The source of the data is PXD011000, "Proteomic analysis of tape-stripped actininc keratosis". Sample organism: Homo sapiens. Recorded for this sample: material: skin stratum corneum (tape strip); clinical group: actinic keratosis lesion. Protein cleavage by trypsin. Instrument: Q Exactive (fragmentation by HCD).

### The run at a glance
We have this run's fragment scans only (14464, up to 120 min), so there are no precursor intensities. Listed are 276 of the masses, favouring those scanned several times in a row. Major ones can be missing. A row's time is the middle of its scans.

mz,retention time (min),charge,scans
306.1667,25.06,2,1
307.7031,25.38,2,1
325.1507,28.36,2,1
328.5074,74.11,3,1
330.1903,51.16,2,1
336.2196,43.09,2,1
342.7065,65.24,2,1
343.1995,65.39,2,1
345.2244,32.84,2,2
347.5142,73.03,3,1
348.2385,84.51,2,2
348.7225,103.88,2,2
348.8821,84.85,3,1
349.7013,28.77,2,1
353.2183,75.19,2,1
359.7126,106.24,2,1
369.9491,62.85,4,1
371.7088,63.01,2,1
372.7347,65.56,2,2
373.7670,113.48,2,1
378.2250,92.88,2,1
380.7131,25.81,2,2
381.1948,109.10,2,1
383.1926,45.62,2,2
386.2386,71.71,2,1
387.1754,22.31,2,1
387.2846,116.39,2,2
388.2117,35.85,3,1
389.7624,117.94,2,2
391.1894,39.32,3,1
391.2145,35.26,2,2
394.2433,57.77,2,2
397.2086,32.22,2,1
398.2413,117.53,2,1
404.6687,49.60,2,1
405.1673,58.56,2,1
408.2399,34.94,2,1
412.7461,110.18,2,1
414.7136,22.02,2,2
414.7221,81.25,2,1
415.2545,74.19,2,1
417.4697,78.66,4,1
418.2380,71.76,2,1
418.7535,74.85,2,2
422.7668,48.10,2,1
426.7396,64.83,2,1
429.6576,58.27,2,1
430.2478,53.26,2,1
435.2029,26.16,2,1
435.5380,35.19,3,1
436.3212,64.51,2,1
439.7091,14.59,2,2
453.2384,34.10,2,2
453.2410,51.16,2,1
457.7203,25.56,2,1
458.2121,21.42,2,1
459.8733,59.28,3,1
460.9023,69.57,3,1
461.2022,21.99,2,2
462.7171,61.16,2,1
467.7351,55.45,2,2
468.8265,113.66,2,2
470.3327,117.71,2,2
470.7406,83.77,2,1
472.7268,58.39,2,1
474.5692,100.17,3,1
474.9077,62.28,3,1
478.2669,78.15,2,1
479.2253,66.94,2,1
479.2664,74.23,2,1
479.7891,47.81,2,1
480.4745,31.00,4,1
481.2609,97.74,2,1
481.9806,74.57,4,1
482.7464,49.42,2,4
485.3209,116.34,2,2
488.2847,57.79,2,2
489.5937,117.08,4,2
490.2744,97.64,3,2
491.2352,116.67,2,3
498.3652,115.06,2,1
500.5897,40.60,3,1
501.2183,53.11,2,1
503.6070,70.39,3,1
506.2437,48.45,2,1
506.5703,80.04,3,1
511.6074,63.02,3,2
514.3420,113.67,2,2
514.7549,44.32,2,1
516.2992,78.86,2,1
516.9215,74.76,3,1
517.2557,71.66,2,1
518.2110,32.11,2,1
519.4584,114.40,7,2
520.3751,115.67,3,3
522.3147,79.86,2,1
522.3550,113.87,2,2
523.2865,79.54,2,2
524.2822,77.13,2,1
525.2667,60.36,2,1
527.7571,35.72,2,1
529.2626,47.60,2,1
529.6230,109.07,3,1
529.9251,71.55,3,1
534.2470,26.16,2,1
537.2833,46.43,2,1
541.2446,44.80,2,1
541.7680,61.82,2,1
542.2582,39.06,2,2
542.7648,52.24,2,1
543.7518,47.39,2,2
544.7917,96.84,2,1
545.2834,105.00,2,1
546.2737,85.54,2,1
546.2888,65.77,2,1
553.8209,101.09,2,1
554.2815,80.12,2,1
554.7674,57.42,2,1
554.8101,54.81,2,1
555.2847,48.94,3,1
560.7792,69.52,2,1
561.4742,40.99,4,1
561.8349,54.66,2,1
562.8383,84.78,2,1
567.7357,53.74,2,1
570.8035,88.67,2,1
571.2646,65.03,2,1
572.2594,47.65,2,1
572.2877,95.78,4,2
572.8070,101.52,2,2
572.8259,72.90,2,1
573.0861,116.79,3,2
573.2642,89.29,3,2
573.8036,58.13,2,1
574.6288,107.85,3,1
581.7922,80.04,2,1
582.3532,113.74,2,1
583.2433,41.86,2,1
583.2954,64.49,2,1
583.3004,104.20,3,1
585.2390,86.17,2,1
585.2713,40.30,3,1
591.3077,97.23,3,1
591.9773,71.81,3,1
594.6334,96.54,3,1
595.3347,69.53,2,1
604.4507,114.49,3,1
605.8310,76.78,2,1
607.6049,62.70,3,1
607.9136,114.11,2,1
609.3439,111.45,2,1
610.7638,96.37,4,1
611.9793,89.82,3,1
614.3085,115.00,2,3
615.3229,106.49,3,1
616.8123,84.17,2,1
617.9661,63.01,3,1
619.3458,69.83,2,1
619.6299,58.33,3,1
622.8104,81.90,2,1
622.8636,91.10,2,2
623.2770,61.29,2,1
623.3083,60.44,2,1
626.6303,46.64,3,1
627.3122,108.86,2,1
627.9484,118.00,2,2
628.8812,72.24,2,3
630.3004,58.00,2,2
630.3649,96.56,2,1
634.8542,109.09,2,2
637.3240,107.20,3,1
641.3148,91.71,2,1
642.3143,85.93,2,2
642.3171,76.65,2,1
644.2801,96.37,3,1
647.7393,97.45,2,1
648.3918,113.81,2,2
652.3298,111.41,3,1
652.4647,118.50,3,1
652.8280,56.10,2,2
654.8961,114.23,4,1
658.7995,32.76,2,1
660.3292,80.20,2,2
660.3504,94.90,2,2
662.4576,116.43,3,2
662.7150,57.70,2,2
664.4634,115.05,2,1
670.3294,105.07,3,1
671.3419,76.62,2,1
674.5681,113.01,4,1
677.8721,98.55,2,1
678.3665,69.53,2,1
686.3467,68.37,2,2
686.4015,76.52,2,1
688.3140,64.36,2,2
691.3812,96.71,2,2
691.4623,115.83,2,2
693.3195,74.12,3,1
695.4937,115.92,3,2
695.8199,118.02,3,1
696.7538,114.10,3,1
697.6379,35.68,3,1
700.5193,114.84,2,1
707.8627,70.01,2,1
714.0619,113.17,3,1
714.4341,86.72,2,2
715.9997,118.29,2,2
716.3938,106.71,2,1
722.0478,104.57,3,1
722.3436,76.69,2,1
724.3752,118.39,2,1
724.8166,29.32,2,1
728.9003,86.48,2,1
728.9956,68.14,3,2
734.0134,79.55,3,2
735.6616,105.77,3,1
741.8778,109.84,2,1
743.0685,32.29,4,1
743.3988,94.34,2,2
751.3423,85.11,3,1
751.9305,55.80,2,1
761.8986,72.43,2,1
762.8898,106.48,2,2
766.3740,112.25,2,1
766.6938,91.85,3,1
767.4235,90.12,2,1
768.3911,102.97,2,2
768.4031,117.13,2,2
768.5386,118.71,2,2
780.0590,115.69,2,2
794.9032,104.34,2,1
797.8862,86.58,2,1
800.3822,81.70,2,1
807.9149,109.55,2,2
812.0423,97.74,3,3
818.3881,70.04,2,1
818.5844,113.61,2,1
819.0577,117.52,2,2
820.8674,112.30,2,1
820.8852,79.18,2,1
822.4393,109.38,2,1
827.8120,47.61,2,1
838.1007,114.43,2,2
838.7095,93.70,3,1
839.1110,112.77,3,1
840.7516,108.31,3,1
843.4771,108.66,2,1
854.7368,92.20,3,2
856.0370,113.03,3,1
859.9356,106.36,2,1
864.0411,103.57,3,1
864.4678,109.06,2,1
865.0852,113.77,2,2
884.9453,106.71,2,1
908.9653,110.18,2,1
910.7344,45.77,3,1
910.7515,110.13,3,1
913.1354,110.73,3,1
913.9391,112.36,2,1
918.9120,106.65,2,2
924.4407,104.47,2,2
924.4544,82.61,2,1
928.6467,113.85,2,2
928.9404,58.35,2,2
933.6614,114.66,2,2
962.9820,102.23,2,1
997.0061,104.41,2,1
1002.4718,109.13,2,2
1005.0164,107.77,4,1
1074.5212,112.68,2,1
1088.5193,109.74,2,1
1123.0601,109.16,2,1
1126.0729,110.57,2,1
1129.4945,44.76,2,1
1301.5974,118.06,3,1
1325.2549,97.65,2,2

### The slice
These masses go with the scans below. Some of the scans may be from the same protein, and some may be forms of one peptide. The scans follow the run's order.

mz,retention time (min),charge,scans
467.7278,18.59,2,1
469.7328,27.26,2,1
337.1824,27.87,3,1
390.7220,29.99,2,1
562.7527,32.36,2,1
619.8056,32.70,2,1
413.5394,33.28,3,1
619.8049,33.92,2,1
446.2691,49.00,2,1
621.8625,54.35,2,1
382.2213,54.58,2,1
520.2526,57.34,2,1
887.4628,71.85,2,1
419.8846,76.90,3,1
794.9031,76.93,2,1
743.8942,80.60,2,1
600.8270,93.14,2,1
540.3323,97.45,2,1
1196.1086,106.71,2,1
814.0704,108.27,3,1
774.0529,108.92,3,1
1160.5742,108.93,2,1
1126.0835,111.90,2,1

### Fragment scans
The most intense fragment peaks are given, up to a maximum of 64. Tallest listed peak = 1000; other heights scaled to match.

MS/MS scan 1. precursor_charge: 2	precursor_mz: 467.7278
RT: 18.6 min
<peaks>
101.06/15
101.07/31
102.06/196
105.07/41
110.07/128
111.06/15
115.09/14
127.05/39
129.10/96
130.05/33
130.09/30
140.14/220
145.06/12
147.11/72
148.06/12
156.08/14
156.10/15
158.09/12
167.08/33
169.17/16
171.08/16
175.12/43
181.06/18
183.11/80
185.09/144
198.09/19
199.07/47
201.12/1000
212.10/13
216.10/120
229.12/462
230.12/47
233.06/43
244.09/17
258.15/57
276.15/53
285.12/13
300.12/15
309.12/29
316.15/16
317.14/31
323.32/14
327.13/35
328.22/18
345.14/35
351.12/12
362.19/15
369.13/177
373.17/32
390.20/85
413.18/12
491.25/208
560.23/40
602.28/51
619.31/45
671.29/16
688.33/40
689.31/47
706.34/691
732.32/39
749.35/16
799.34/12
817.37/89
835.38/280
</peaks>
Peak labels: 201.12 [a2], 706.34 [y6], 229.12 [b2], 835.38 [y7], 491.25 [y4], 102.06 [immonium E], 216.10 [int SQ], 129.10 [y1-H2O], 817.37 [y7-H2O], 390.20 [y3], 147.11 [y1], 258.15 [y2-H2O], 276.15 [y2], 602.28 [y5-NH3], 689.31 [y6-NH3], 619.31 [y5], 688.33 [y6-H2O], 327.13 [int ESQ-H2O], 345.14 [int ESQ], 373.17 [y3-NH3], 101.07 [immonium Q], 317.14 [int SQT], 130.09 [y1-NH3], 198.09 [int SQ-H2O], 244.09 [int NE], 316.15 [b3]
Best hit: VESQTNEK
Confidence in the match: near certain, 99%

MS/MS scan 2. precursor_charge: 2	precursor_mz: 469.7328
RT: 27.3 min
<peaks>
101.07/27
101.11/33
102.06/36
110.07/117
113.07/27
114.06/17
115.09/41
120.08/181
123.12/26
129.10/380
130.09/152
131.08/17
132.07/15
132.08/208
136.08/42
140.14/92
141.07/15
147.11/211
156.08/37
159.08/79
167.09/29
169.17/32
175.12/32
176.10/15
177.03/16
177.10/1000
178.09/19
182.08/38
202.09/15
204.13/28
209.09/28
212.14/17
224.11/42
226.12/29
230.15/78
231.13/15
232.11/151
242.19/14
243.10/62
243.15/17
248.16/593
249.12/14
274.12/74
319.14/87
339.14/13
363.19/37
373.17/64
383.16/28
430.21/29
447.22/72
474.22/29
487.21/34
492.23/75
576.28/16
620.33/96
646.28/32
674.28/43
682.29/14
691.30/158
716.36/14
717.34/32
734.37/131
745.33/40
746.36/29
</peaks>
Peak labels: 177.10 [a1], 248.16 [y2], 129.10 [y1-H2O], 147.11 [y1], 120.08 [immonium F], 691.30 [b5], 130.09 [y1-NH3], 734.37 [y6], 620.33 [y5], 319.14 [b2], 230.15 [y2-H2O], 492.23 [y4], 373.17 [int KED], 674.28 [b5-NH3], 363.19 [y3], 102.06 [immonium E], 487.21 [int NKED], 101.11 [immonium K], 717.34 [y6-NH3], 474.22 [y4-H2O], 430.21 [b3-NH3], 243.15 [int NK], 576.28 [b4], 231.13 [y2-NH3], 716.36 [y6-H2O]
Best hit: (+57.02)-FNKEDTK
Confidence in the match: very likely, 90%

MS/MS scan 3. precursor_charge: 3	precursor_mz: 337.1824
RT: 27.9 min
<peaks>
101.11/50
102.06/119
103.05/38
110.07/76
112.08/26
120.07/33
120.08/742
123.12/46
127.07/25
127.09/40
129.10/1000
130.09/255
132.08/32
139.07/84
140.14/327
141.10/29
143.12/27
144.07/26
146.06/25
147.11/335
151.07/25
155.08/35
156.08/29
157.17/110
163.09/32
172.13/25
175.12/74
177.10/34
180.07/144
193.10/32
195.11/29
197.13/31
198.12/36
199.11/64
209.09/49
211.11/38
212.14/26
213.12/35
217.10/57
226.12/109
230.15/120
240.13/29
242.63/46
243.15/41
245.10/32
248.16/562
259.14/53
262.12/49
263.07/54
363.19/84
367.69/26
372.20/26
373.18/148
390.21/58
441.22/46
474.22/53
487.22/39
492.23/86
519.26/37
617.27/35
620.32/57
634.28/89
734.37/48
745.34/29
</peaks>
Against scan 2, the neutral mass is about 71.07 Da heavier. The peaks in common include that scan's y1, y2, y3, y4, y5 and y6. Shifted by that mass: scan 2's b2 to 390.21 (b3 here).
Peak labels: 129.10 [y1-H2O], 120.08 [immonium F], 248.16 [y2], 147.11 [y1], 130.09 [y1-NH3], 230.15 [y2-H2O], 102.06 [immonium E], 492.23 [y4], 363.19 [y3], 390.21 [b3], 620.32 [y5], 259.14 [b2-NH3], 474.22 [y4-H2O], 101.11 [a1], 262.12 [int FN], 734.37 [y6], 441.22 [y7 2+], 243.15 [int NK], 487.22 [int NKED], 519.26 [int FNKE], 372.20 [b3-H2O], 367.69 [y6 2+]
Best hit: KFNKEDTK
Confidence in the match: near certain, 99%

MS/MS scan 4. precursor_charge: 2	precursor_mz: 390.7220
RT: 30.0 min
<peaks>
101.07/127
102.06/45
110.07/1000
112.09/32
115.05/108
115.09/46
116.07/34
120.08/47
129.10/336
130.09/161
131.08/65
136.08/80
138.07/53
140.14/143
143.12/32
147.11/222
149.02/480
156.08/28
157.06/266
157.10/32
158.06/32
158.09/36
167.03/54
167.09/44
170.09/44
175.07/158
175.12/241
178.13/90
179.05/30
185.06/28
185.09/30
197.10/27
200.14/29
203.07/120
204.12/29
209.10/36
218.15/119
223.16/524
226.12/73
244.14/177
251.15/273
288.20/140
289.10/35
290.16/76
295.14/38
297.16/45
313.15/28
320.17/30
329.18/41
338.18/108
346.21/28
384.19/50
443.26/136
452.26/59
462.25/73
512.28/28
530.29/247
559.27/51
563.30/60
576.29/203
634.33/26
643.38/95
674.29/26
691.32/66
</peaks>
Peak labels: 110.07 [immonium H], 223.16 [a2], 129.10 [y1-H2O], 251.15 [b2], 530.29 [y5], 147.11 [y1], 130.09 [y1-NH3], 443.26 [y4], 101.07 [immonium Q], 218.15 [y2], 338.18 [b3], 643.38 [y6], 226.12 [int PQ], 563.30 [b5], 384.19 [int SPQA], 297.16 [int PQA], 329.18 [y3-NH3], 295.14 [int SPQ-H2O], 157.10 [int SP-CO], 185.09 [int SP], 320.17 [b3-H2O], 200.14 [y2-H2O], 346.21 [y3], 512.28 [y5-H2O], 313.15 [int SPQ], 634.33 [b6]
Best hit: HISPQAK
Confidence in the match: near certain, 99%

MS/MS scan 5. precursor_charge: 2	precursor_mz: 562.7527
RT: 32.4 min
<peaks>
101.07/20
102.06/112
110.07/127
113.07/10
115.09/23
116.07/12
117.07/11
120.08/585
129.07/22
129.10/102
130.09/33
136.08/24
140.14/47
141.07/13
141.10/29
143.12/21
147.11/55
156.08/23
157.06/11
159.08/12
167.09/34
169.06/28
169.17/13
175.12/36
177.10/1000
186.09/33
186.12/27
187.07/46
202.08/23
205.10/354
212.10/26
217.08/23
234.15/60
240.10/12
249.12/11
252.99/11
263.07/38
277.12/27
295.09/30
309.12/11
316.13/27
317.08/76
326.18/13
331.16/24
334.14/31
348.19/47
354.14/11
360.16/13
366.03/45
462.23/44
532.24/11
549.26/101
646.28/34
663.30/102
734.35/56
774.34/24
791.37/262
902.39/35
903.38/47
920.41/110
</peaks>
Peak labels: 177.10 [a2], 120.08 [immonium F], 205.10 [b2], 791.37 [y8], 102.06 [immonium E], 920.41 [y9], 129.10 [y1-H2O], 663.30 [y6], 549.26 [y5], 234.15 [y2], 734.35 [y7], 147.11 [y1], 903.38 [y9-NH3], 348.19 [y3], 187.07 [int EG], 462.23 [y4], 902.39 [y9-H2O], 646.28 [y6-NH3], 186.09 [int AN], 130.09 [y1-NH3], 334.14 [b3], 169.06 [int EG-H2O], 316.13 [b3-H2O], 277.12 [int FE], 774.34 [y8-NH3], 331.16 [y3-NH3], 202.08 [int NS], 129.07 [int GA], 101.07 [int GA-CO], 159.08 [int EG-CO], 249.12 [int FE-CO], 532.24 [y5-NH3]
Best hit: GFEGANSNNSK
Confidence in the match: near certain, 99%

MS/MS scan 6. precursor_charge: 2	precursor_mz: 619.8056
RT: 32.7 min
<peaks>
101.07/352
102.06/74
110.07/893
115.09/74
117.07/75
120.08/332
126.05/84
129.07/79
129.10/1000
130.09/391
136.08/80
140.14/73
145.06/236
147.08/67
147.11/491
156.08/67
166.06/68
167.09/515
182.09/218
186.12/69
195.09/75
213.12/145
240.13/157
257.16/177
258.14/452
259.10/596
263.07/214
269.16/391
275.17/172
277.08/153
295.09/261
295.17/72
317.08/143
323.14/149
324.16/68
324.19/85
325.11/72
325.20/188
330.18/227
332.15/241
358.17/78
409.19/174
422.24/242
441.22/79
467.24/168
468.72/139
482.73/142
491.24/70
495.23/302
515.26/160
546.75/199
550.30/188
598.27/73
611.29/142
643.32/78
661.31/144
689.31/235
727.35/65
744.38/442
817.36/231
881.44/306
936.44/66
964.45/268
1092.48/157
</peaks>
Peak labels: 129.10 [y1-H2O], 110.07 [immonium H], 259.10 [b3], 147.11 [y1], 258.14 [y2-NH3], 744.38 [y5], 130.09 [y1-NH3], 101.07 [immonium Q], 120.08 [immonium F], 881.44 [y6], 495.23 [b5], 964.45 [b8], 422.24 [y3], 332.15 [int HH(+57.02)], 145.06 [b2], 689.31 [b6], 817.36 [b7], 330.18 [a4], 546.75 [b9 2+], 550.30 [y4], 257.16 [y2-H2O], 409.19 [b7 2+], 275.17 [y2], 467.24 [a5], 1092.48 [b9], 323.14 [int H(+57.02)Q], 611.29 [p-NH3 2+], 482.73 [b8 2+], 441.22 [y6 2+], 358.17 [b4], 117.07 [a2], 598.27 [int H(+57.02)QFQ], 936.44 [a8], 727.35 [y5-NH3]
Best hit: SGNVHH(+57.02)QFQK
Confidence in the match: very likely, 90%

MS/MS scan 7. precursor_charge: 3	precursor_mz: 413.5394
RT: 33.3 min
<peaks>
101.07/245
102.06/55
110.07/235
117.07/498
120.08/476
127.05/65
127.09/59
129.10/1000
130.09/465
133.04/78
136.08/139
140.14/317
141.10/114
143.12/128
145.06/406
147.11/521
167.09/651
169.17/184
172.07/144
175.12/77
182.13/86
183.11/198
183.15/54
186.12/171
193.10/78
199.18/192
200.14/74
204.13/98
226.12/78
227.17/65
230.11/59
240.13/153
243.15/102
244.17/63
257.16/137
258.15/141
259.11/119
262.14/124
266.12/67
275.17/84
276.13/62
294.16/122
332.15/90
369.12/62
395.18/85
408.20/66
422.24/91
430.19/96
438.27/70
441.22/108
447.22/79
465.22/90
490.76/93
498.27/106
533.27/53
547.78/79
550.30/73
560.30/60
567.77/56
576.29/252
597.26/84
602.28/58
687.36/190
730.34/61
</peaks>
Same neutral mass as scan 6, in a different charge state. A modification may sit on another residue here, which would move the fragments between the two sites. The peaks in common include scan 6's b2, b3, y1, y2, y3, y4 and y6 2+.
Peak labels: 129.10 [y1-H2O], 147.11 [y1], 117.07 [a2], 120.08 [immonium F], 130.09 [y1-NH3], 145.06 [b2], 576.29 [y9 2+], 101.07 [immonium Q], 110.07 [immonium H], 687.36 [y5], 258.15 [y2-NH3], 257.16 [y2-H2O], 259.11 [b3], 441.22 [y6 2+], 490.76 [y7 2+], 422.24 [y3], 465.22 [int GNVH(+57.02)], 275.17 [y2], 547.78 [y8 2+], 550.30 [y4], 408.20 [int NVH(+57.02)], 127.05 [b2-H2O], 567.77 [y9-NH3 2+], 533.27 [y4-NH3]
Best hit: SGNVH(+57.02)HQFQK
Confidence in the match: likely, 75%

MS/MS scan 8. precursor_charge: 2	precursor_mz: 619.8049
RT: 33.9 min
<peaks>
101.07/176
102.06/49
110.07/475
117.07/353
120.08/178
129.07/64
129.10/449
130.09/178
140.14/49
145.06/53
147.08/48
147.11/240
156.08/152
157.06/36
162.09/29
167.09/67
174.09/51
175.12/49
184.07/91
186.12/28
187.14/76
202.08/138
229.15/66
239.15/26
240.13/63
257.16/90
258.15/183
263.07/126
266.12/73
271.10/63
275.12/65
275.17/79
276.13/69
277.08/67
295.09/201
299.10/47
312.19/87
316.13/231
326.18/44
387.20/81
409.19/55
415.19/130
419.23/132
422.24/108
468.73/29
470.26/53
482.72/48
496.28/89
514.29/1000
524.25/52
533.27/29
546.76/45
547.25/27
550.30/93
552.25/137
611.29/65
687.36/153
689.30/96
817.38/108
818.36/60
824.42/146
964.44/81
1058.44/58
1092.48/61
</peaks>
Same precursor as scan 6. A modification may sit on another residue here, which would move the fragments between the two sites. Recurring here: that scan's b7 2+, b8, b8 2+, b9 2+, y1, y2, y3 and y4.
Peak labels: 110.07 [immonium H], 129.10 [y1-H2O], 117.07 [a1], 147.11 [y1], 316.13 [b3], 258.15 [y2-NH3], 130.09 [y1-NH3], 120.08 [immonium F], 101.07 [immonium Q], 687.36 [y5], 824.42 [y6], 202.08 [b2], 552.25 [b5], 415.19 [b4], 817.38 [b7], 422.24 [y3], 689.30 [b6], 550.30 [y4], 184.07 [b2-H2O], 257.16 [y2-H2O], 964.44 [b8], 387.20 [a4], 275.17 [y2], 266.12 [int HQ], 276.13 [int QF], 611.29 [p-NH3 2+], 275.12 [int HH], 409.19 [b7 2+], 145.06 [b1], 174.09 [a2], 482.72 [b8 2+], 299.10 [b3-NH3], 546.76 [b9 2+], 533.27 [y4-NH3]
Best hit: (+57.02)-SGNVHHQFQK
Confidence in the match: very likely, 90%

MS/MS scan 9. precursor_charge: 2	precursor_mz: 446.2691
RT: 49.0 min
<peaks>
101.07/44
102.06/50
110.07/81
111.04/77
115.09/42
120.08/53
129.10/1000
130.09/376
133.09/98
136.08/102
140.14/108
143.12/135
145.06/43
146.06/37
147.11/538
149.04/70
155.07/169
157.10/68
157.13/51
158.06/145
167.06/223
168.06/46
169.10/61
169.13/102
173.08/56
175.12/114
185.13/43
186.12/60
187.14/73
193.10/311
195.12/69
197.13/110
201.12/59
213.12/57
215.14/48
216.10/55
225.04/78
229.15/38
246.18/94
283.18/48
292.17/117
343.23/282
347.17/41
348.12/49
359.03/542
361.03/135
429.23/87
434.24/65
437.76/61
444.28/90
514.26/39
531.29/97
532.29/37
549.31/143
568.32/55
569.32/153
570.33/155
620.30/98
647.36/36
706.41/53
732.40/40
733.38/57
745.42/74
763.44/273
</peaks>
Peak labels: 129.10 [y1-H2O], 147.11 [y1], 130.09 [y1-NH3], 343.23 [y3], 763.44 [y7], 549.31 [b5], 136.08 [immonium Y], 531.29 [b5-H2O], 246.18 [y2], 444.28 [y4], 745.42 [b7], 169.10 [b2-NH3], 437.76 [p-NH3 2+], 186.12 [b2], 706.41 [y6], 229.15 [y2-NH3]
Best hit: KGYVTPVK
Confidence in the match: near certain, 99%

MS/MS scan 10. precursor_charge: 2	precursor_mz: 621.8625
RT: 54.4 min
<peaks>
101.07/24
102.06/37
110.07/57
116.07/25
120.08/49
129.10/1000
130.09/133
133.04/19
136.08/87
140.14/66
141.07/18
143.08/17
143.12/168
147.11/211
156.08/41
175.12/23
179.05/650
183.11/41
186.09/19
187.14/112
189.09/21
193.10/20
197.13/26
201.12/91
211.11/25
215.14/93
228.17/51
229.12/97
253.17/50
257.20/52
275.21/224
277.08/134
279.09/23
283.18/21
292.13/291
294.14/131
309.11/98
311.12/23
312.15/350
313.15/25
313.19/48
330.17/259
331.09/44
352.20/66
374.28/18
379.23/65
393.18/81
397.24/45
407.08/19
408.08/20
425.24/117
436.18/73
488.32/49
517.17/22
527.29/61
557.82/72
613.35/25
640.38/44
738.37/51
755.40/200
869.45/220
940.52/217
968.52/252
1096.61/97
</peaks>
Peak labels: 129.10 [y1-H2O], 968.52 [b8], 275.21 [y2], 869.45 [b7], 940.52 [a8], 147.11 [y1], 755.40 [b6], 130.09 [y1-NH3], 1096.61 [b9], 527.29 [b4], 257.20 [y2-H2O], 253.17 [b2-NH3], 488.32 [y4], 640.38 [b5], 613.35 [p-NH3 2+], 374.28 [y3]
Best hit: LRAE(+57.02)IDNVKK
Confidence in the match: toss-up, 45%
Runners-up: (+57.02)-LRAEIDNVKK (long shot, 20%)

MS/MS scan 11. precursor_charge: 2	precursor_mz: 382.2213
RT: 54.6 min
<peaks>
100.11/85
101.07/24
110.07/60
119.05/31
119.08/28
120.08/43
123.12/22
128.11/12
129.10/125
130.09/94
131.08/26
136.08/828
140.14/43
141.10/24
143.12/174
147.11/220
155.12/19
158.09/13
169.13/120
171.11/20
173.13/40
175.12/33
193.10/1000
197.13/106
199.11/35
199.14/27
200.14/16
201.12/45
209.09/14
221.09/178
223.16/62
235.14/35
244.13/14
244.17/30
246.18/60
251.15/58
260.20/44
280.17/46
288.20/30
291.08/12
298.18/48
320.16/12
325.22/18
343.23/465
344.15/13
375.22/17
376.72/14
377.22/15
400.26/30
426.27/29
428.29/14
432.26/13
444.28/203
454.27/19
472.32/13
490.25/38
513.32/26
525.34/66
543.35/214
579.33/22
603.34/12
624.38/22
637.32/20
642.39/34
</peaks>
Compared with scan 9, the neutral mass is about 128.10 Da lighter. Recurring here: scan 9's y1, y2, y3 and y4.
Peak labels: 193.10 [a2], 136.08 [immonium Y], 343.23 [y3], 147.11 [y1], 543.35 [y5], 444.28 [y4], 221.09 [b2], 129.10 [y1-H2O], 169.13 [int PV-CO], 197.13 [int PV], 130.09 [y1-NH3], 525.34 [y5-H2O], 246.18 [y2], 298.18 [int VTP], 280.17 [int VTP-H2O], 201.12 [int VT], 173.13 [int VT-CO], 199.11 [int TP], 426.27 [y4-H2O], 171.11 [int TP-CO], 325.22 [y3-H2O], 320.16 [b3]
Best hit: GYVTPVK
Confidence in the match: very likely, 95%

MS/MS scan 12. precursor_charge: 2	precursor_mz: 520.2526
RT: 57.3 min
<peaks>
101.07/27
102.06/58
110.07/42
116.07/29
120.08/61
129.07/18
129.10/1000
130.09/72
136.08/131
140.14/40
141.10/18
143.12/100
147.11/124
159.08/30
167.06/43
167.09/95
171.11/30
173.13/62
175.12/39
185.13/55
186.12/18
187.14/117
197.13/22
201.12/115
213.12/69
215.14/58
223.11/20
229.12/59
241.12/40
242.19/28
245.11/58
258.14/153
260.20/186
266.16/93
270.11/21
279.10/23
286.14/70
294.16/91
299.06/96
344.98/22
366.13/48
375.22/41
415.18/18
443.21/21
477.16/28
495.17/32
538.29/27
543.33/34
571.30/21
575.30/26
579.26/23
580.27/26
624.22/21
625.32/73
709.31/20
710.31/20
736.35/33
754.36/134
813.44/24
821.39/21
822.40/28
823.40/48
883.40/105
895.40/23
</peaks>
Peak labels: 129.10 [a1], 260.20 [y2], 258.14 [a2], 754.36 [y6], 136.08 [immonium Y], 147.11 [y1], 201.12 [int DL-CO], 883.40 [y7], 625.32 [y5], 130.09 [y1-NH3], 286.14 [b2], 229.12 [int DL], 102.06 [immonium E], 366.13 [int SYD], 375.22 [y3], 736.35 [y6-H2O], 495.17 [int ESYD], 242.19 [y2-H2O], 538.29 [y4], 279.10 [int YD], 415.18 [b3]
Best hit: (+57.02)-VEESYDLK
Confidence in the match: likely, 75%

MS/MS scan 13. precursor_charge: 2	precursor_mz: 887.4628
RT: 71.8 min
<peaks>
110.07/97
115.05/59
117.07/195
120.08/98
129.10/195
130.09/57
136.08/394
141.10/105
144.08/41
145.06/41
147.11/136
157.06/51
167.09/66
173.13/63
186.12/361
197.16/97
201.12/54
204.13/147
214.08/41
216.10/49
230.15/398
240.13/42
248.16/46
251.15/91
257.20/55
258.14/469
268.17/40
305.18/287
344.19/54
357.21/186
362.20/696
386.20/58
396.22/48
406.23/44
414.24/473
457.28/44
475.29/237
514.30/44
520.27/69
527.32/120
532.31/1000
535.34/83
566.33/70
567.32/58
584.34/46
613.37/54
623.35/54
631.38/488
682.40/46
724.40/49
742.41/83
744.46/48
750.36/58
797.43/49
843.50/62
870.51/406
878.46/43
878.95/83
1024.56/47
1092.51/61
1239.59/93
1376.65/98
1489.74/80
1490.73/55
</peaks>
Peak labels: 186.12 [b1], 305.18 [y3], 129.10 [y1-H2O], 204.13 [y2], 147.11 [y1], 120.08 [immonium F], 1376.65 [y12], 110.07 [immonium H], 1239.59 [y11], 535.34 [b4], 878.95 [p-NH3 2+], 1489.74 [y13], 520.27 [y5], 1092.51 [y10], 750.36 [y7], 130.09 [y1-NH3], 257.20 [a2], 797.43 [b6], 1024.56 [b8], 682.40 [b5], 406.23 [y4], 878.46 [p-H2O 2+], 268.17 [b2-NH3]
Best hit: (+57.02)-KVLHFDQVTENTTGK
Confidence in the match: toss-up, 60%
Runners-up: K(+57.02)VLHFDQVTENTTGK (long shot, 20%)

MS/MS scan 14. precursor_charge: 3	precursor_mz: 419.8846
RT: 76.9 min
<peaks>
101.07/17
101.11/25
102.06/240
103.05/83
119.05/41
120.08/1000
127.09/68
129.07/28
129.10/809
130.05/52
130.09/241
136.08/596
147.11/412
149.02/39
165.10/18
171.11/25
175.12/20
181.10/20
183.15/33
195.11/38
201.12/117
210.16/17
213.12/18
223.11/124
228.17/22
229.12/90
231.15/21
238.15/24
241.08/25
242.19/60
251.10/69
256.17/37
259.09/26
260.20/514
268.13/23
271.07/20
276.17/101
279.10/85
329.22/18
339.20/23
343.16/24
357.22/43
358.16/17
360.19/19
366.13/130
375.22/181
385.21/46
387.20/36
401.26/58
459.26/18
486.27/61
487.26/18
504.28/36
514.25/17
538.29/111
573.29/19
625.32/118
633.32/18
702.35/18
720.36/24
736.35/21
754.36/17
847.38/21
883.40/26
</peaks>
Peak labels: 120.08 [immonium F], 129.10 [y1-H2O], 136.08 [immonium Y], 260.20 [y2], 147.11 [y1], 130.09 [y1-NH3], 102.06 [immonium E], 375.22 [y3], 366.13 [int SYD], 223.11 [int SY-CO], 625.32 [y5], 201.12 [int VE-CO], 538.29 [y4], 276.17 [b2], 229.12 [int VE], 279.10 [int YD], 251.10 [int SY], 486.27 [b4-H2O], 242.19 [y2-H2O], 357.22 [y3-H2O], 504.28 [b4], 259.09 [int EE], 241.08 [int EE-H2O], 101.11 [immonium K], 720.36 [b6], 228.17 [int KV], 736.35 [y6-H2O], 702.35 [b6-H2O], 633.32 [b5], 754.36 [y6], 358.16 [int VEE]
Best hit: FKVEESYDLK
Confidence in the match: near certain, 99%

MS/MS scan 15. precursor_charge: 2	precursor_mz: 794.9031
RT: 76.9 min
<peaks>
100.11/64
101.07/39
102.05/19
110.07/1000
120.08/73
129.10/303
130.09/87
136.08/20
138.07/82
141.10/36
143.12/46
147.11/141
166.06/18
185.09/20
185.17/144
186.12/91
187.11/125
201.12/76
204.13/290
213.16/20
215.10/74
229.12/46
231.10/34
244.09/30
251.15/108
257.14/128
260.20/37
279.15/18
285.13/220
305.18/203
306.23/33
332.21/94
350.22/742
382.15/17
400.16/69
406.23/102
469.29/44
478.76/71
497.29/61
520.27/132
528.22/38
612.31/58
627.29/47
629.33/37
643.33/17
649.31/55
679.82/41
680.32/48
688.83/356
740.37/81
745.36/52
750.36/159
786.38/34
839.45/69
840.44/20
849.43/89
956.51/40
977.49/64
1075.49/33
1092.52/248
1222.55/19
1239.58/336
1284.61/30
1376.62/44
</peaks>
Peak labels: 110.07 [immonium H], 350.22 [b3], 688.83 [y12 2+], 1239.58 [y11], 129.10 [y1-H2O], 204.13 [y2], 1092.52 [y10], 285.13 [int HF], 305.18 [y3], 750.36 [y7], 185.17 [a2], 147.11 [y1], 520.27 [y5], 257.14 [int HF-CO], 187.11 [y2-NH3], 251.15 [int LH], 406.23 [y4], 332.21 [b3-H2O], 186.12 [y2-H2O], 849.43 [y8], 130.09 [y1-NH3], 740.37 [b6], 201.12 [int VT], 120.08 [immonium F], 839.45 [b7], 400.16 [int HFD], 977.49 [y9], 497.29 [b4], 612.31 [b5], 649.31 [y6], 745.36 [y13 2+], 680.32 [y12-NH3 2+], 469.29 [a4], 679.82 [y12-H2O 2+], 101.07 [immonium Q], 528.22 [int HFDQ], 231.10 [int TE], 786.38 [p-NH3 2+], 1075.49 [y10-NH3], 1284.61 [b11], 244.09 [int DQ], 213.16 [b2], 1222.55 [y11-NH3], 102.05 [immonium E]
Best hit: VLHFDQVTENTTGK
Confidence in the match: near certain, 99%

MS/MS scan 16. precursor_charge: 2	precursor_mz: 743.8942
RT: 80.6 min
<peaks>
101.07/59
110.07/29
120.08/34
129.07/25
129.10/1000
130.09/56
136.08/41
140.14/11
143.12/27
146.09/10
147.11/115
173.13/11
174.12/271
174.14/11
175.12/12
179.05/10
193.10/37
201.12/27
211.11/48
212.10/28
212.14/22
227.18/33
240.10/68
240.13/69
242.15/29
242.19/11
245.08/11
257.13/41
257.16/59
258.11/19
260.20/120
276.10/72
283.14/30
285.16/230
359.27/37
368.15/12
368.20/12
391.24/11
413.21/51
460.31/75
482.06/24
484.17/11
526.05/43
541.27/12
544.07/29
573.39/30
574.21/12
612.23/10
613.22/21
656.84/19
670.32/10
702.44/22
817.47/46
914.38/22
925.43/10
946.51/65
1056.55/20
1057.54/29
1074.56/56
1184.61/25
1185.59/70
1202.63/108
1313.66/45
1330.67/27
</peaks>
Peak labels: 129.10 [a1], 285.16 [b2], 260.20 [y2], 147.11 [y1], 1202.63 [y10], 460.31 [y4], 1185.59 [y10-NH3], 240.10 [int QE-H2O], 946.51 [y8], 257.16 [a2], 101.07 [immonium Q], 1074.56 [y9], 130.09 [y1-NH3], 413.21 [b3], 817.47 [y7], 1313.66 [y11-NH3], 257.13 [int QQ], 359.27 [y3], 573.39 [y5], 1057.54 [y9-NH3], 1330.67 [y11], 201.12 [int TV], 1184.61 [y10-H2O], 914.38 [b7], 702.44 [y6], 1056.55 [y9-H2O], 258.11 [int QE], 656.84 [y11-H2O 2+], 541.27 [b4], 173.13 [int TV-CO], 242.19 [y2-H2O], 245.08 [int ED], 670.32 [b5]
Best hit: (+57.02)-VQQQEDEITVLK
Confidence in the match: very likely, 85%

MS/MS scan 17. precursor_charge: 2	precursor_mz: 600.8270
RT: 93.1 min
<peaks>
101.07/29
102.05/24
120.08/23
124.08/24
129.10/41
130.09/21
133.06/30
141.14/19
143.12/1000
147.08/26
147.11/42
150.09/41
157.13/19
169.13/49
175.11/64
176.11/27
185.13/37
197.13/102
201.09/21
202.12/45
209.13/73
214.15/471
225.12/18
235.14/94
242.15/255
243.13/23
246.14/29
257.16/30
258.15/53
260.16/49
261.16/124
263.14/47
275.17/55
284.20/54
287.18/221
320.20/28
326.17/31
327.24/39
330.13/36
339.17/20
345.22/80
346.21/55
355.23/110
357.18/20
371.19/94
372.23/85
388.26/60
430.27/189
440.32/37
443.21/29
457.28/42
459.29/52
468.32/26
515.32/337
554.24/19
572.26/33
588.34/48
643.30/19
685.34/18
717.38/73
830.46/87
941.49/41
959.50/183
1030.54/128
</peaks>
Peak labels: 143.12 [a1], 214.15 [a2], 242.15 [b2], 959.50 [y8], 1030.54 [y9], 371.19 [b3], 830.46 [y7], 717.38 [y6], 388.26 [y3], 275.17 [y2], 258.15 [y2-NH3], 459.29 [y4], 588.34 [y5], 147.11 [y1], 129.10 [y1-H2O], 941.49 [y8-H2O], 185.13 [int AL], 330.13 [int EEA], 257.16 [y2-H2O], 443.21 [int AELE], 101.07 [immonium Q], 102.05 [immonium E], 130.09 [y1-NH3], 201.09 [int AE], 157.13 [int AL-CO]
Best hit: (+57.02)-LAELEEALQK
Confidence in the match: likely, 80%

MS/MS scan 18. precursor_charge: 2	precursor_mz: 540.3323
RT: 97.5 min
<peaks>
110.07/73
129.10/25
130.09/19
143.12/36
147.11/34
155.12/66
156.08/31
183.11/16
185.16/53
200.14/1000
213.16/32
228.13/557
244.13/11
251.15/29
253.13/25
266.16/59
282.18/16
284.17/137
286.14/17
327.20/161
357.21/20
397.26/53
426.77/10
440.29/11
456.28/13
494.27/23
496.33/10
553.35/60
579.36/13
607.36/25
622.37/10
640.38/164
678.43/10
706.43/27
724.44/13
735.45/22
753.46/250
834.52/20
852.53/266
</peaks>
Peak labels: 200.14 [a2], 228.13 [b2], 852.53 [y8], 753.46 [y7], 640.38 [y6], 327.20 [b3], 284.17 [y2], 110.07 [immonium H], 553.35 [y5], 266.16 [y2-H2O], 397.26 [y3], 185.16 [int LV-CO], 147.11 [y1], 213.16 [int LV], 251.15 [int LH], 129.10 [y1-H2O], 735.45 [y7-H2O], 357.21 [int VLSG], 834.52 [y8-H2O], 130.09 [y1-NH3], 244.13 [int SGV], 440.29 [b4], 622.37 [y6-H2O], 426.77 [y8 2+], 496.33 [y4]
Best hit: (+57.02)-GLVLSGVLHK
Confidence in the match: likely, 70%

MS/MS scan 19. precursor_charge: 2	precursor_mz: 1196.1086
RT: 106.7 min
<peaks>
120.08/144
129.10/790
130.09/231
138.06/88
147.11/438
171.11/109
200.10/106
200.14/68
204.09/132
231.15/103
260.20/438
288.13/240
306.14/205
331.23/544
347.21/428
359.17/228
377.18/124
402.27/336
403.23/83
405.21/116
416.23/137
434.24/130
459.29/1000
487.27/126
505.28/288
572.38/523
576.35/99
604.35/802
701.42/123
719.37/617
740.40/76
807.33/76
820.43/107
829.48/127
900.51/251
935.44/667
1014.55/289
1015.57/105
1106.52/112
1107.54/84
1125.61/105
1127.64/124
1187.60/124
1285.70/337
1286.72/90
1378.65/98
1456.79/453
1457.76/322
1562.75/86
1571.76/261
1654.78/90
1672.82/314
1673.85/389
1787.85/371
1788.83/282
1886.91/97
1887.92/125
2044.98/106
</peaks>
Peak labels: 459.29 [y5], 604.35 [b6], 129.10 [y1-H2O], 935.44 [b9], 719.37 [b7], 331.23 [y3], 572.38 [y6], 1456.79 [y15], 260.20 [y2], 147.11 [y1], 347.21 [b3], 1787.85 [y18], 1285.70 [y13], 402.27 [y4], 1672.82 [y17], 1014.55 [y10], 505.28 [b5], 900.51 [y9], 288.13 [int AFS-H2O], 130.09 [y1-NH3], 306.14 [int AFS], 120.08 [immonium F], 416.23 [b4-H2O], 434.24 [b4], 829.48 [y8], 487.27 [b5-H2O], 1187.60 [p-NH3 2+], 377.18 [int AFSA], 1127.64 [y11], 701.42 [y7], 405.21 [int FSAV], 1106.52 [b11], 171.11 [int AV], 820.43 [b8], 200.10 [int AQ], 2044.98 [y21], 576.35 [a6], 1562.75 [b16], 200.14 [b2]
Best hit: KAFSAVDTDGNGTINAQELGAALK
Confidence in the match: near certain, 99%

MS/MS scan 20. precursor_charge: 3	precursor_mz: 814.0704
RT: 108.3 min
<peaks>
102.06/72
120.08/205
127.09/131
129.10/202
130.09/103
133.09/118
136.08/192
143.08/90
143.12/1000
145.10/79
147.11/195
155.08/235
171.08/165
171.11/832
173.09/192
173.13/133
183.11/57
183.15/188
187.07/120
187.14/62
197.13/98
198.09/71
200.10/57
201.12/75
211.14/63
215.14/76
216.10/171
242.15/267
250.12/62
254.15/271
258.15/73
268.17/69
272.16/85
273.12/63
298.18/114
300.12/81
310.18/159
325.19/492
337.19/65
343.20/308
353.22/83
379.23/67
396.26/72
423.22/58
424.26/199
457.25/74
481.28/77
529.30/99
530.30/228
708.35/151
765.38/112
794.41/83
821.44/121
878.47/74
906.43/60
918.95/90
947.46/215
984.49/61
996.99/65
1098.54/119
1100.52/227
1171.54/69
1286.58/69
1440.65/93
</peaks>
Peak labels: no assignments
Best hit: unidentified

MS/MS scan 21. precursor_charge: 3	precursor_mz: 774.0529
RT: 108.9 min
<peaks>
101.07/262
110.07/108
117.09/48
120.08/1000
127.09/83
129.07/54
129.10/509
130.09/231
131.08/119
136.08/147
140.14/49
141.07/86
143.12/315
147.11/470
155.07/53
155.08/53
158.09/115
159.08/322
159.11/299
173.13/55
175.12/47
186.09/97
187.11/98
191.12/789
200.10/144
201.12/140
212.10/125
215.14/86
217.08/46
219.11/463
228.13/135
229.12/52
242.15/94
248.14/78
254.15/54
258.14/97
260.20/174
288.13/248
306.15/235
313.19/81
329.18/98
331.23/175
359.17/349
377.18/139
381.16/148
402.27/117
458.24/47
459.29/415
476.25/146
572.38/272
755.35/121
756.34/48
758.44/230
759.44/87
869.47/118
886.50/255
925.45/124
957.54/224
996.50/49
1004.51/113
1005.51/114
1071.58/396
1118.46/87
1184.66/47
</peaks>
Compared with scan 19, the neutral mass is about 71.07 Da lighter. The peaks in common include scan 19's y1, y2, y3, y4, y5 and y6.
Peak labels: 120.08 [immonium F], 191.12 [a2], 129.10 [y1-H2O], 147.11 [y1], 219.11 [b2], 459.29 [y5], 1071.58 [y10], 359.17 [b4-H2O], 159.08 [int SA], 572.38 [y6], 101.07 [immonium Q], 886.50 [y8], 288.13 [b3-H2O], 306.15 [b3], 130.09 [y1-NH3], 758.44 [y7], 957.54 [y9], 331.23 [y3], 260.20 [y2], 476.25 [b5], 200.10 [int AQ], 377.18 [b4], 228.13 [int IN], 131.08 [int SA-CO], 869.47 [y8-NH3], 402.27 [y4], 158.09 [int NA-CO], 329.18 [int TIN], 186.09 [int NA], 258.14 [int SAV], 242.15 [int LGA], 1118.46 [b12-H2O], 215.14 [int TI], 141.07 [int SA-H2O], 313.19 [int LGAA], 129.07 [int GA], 1184.66 [y11], 458.24 [b5-H2O], 217.08 [int DT]
Best hit: AFSAVDTDGNGTINAQE(+57.02)LGAALK
Confidence in the match: very likely, 90%

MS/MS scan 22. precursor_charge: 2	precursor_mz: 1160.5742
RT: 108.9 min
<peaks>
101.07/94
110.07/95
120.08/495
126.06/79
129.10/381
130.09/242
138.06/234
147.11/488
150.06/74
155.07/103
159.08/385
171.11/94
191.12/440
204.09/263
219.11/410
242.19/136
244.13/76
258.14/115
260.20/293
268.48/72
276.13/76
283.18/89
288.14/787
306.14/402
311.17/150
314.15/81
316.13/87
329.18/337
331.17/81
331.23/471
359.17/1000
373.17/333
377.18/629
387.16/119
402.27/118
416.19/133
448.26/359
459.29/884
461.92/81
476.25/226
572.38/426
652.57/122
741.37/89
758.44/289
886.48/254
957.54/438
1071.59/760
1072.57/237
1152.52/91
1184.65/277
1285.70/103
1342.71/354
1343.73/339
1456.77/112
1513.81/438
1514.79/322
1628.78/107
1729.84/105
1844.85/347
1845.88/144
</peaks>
The same neutral mass as scan 21, at another charge and at about the same time. Shared peaks include that scan's y4, y5, y6, y7, y8, y9, y10 and y11.
Peak labels: 359.17 [b4-H2O], 459.29 [y5], 288.14 [b3-H2O], 1071.59 [y10], 377.18 [b4], 120.08 [immonium F], 147.11 [y1], 331.23 [y3], 191.12 [a2], 957.54 [y9], 1513.81 [y15], 572.38 [y6], 219.11 [b2], 306.14 [b3], 159.08 [int SA], 129.10 [y1-H2O], 448.26 [a5], 1844.85 [b18-NH3], 329.18 [int TIN], 373.17 [int SAVD], 260.20 [y2], 758.44 [y7], 1184.65 [y11], 886.48 [y8], 130.09 [y1-NH3], 476.25 [b5], 311.17 [int TIN-H2O], 242.19 [y2-H2O], 402.27 [y4], 258.14 [int SAV], 1456.77 [y14], 1285.70 [y12], 101.07 [immonium Q], 171.11 [int AV], 314.15 [int NAQ]
Best hit: AFSAVDTDGNGTINAQE(+57.02)LGAALK
Confidence in the match: very likely, 90%

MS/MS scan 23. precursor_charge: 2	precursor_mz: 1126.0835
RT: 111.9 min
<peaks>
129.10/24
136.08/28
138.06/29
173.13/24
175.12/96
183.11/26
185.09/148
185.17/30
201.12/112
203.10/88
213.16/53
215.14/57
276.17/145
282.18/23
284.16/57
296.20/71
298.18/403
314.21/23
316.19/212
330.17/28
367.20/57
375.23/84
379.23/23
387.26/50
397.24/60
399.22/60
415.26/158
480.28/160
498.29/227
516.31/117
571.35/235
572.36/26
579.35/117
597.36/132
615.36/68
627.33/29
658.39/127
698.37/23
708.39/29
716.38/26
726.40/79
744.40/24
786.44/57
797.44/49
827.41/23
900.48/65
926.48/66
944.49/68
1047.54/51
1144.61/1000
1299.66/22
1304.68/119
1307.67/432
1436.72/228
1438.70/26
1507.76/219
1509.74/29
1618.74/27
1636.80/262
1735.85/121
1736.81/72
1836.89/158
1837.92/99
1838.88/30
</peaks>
Peak labels: 1144.61 [y10], 1307.67 [y11], 298.18 [b3-H2O], 1636.80 [y14], 571.35 [y5], 1436.72 [y12], 498.29 [b5-H2O], 1507.76 [y13], 316.19 [b3], 415.26 [b4], 1836.89 [y16], 185.09 [b2-H2O], 276.17 [y2], 597.36 [b6-H2O], 658.39 [y6], 1735.85 [y15], 516.31 [b5], 201.12 [int VT], 175.12 [y1], 203.10 [b2], 375.23 [y3], 726.40 [b7-H2O], 296.20 [int PVV], 615.36 [b6], 944.49 [b9], 926.48 [b9-H2O], 900.48 [y8], 397.24 [b4-H2O], 786.44 [y7], 215.14 [int TL], 284.16 [int SPV], 213.16 [int LV], 1047.54 [y9], 387.26 [a4], 797.44 [b8-H2O], 185.17 [int LV-CO], 136.08 [immonium Y], 330.17 [int TVE], 183.11 [int VT-H2O], 744.40 [b7], 173.13 [int VT-CO], 314.21 [int TLV]
Best hit: TTLVTVEAEYPFNQSPVVTR
Confidence in the match: near certain, 99%

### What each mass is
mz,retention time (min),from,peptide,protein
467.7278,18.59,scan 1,VESQTNEK,SERPINB3 (or a close relative)
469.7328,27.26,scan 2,(+57.02)-FNKEDTK,SERPINB3
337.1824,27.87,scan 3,KFNKEDTK,SERPINB3
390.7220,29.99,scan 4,HISPQAK,GLA
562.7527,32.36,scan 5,GFEGANSNNSK,CTSV
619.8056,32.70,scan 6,SGNVHH(+57.02)QFQK,SERPINB3 (or a close relative)
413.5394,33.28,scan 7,SGNVH(+57.02)HQFQK (uncertain),"SERPINB3 (or a close relative), if the peptide is right"
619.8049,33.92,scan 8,(+57.02)-SGNVHHQFQK,SERPINB3 (or a close relative)
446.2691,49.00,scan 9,KGYVTPVK,CTSV (or a close relative)
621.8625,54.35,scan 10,LRAE(+57.02)IDNVKK (only a guess),"KRT5 (or a close relative), if the peptide is right"
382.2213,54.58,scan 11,GYVTPVK,CTSV (or a close relative)
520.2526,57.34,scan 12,(+57.02)-VEESYDLK (uncertain),"SERPINB3, if the peptide is right"
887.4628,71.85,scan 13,(+57.02)-KVLHFDQVTENTTGK (site uncertain),SERPINB3
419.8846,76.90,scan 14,FKVEESYDLK,SERPINB3
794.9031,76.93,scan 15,VLHFDQVTENTTGK,SERPINB3
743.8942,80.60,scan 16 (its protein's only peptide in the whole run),(+57.02)-VQQQEDEITVLK,EML4 (rests on one peptide)
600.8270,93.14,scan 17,(+57.02)-LAELEEALQK (uncertain),"KRT5 (or a close relative), if the peptide is right"
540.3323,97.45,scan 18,(+57.02)-GLVLSGVLHK (uncertain),"SERPINB3, if the peptide is right"
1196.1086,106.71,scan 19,KAFSAVDTDGNGTINAQELGAALK,CALML5
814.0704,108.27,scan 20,unknown,-
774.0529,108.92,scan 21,AFSAVDTDGNGTINAQE(+57.02)LGAALK,CALML5
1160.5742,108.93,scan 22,AFSAVDTDGNGTINAQE(+57.02)LGAALK,CALML5
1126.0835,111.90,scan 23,TTLVTVEAEYPFNQSPVVTR,SLURP1

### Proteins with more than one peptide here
- Scans 1, 2, 3, 6, 8, 13, 14 and 15: 7 peptides of Serpin B3 (SERPINB3, P29508). These scans cover residues 55-69, 78-87, 151-158, 189-196 and 287-296 of its 390 residues. 2 of the peptides could also come from a close relative. Scans 7, 12 and 18 may belong here too.
- Scans 5, 9 and 11: 3 peptides of Cathepsin L2 (CTSV, O60911). These scans cover residues 123-130 and 285-295 of its 334 residues. 2 of the peptides could also come from a close relative.
- Scans 19, 21 and 22: 2 peptides of Calmodulin-like protein 5 (CALML5, Q9NZT1). These scans cover residues 15-38 of its 146 residues.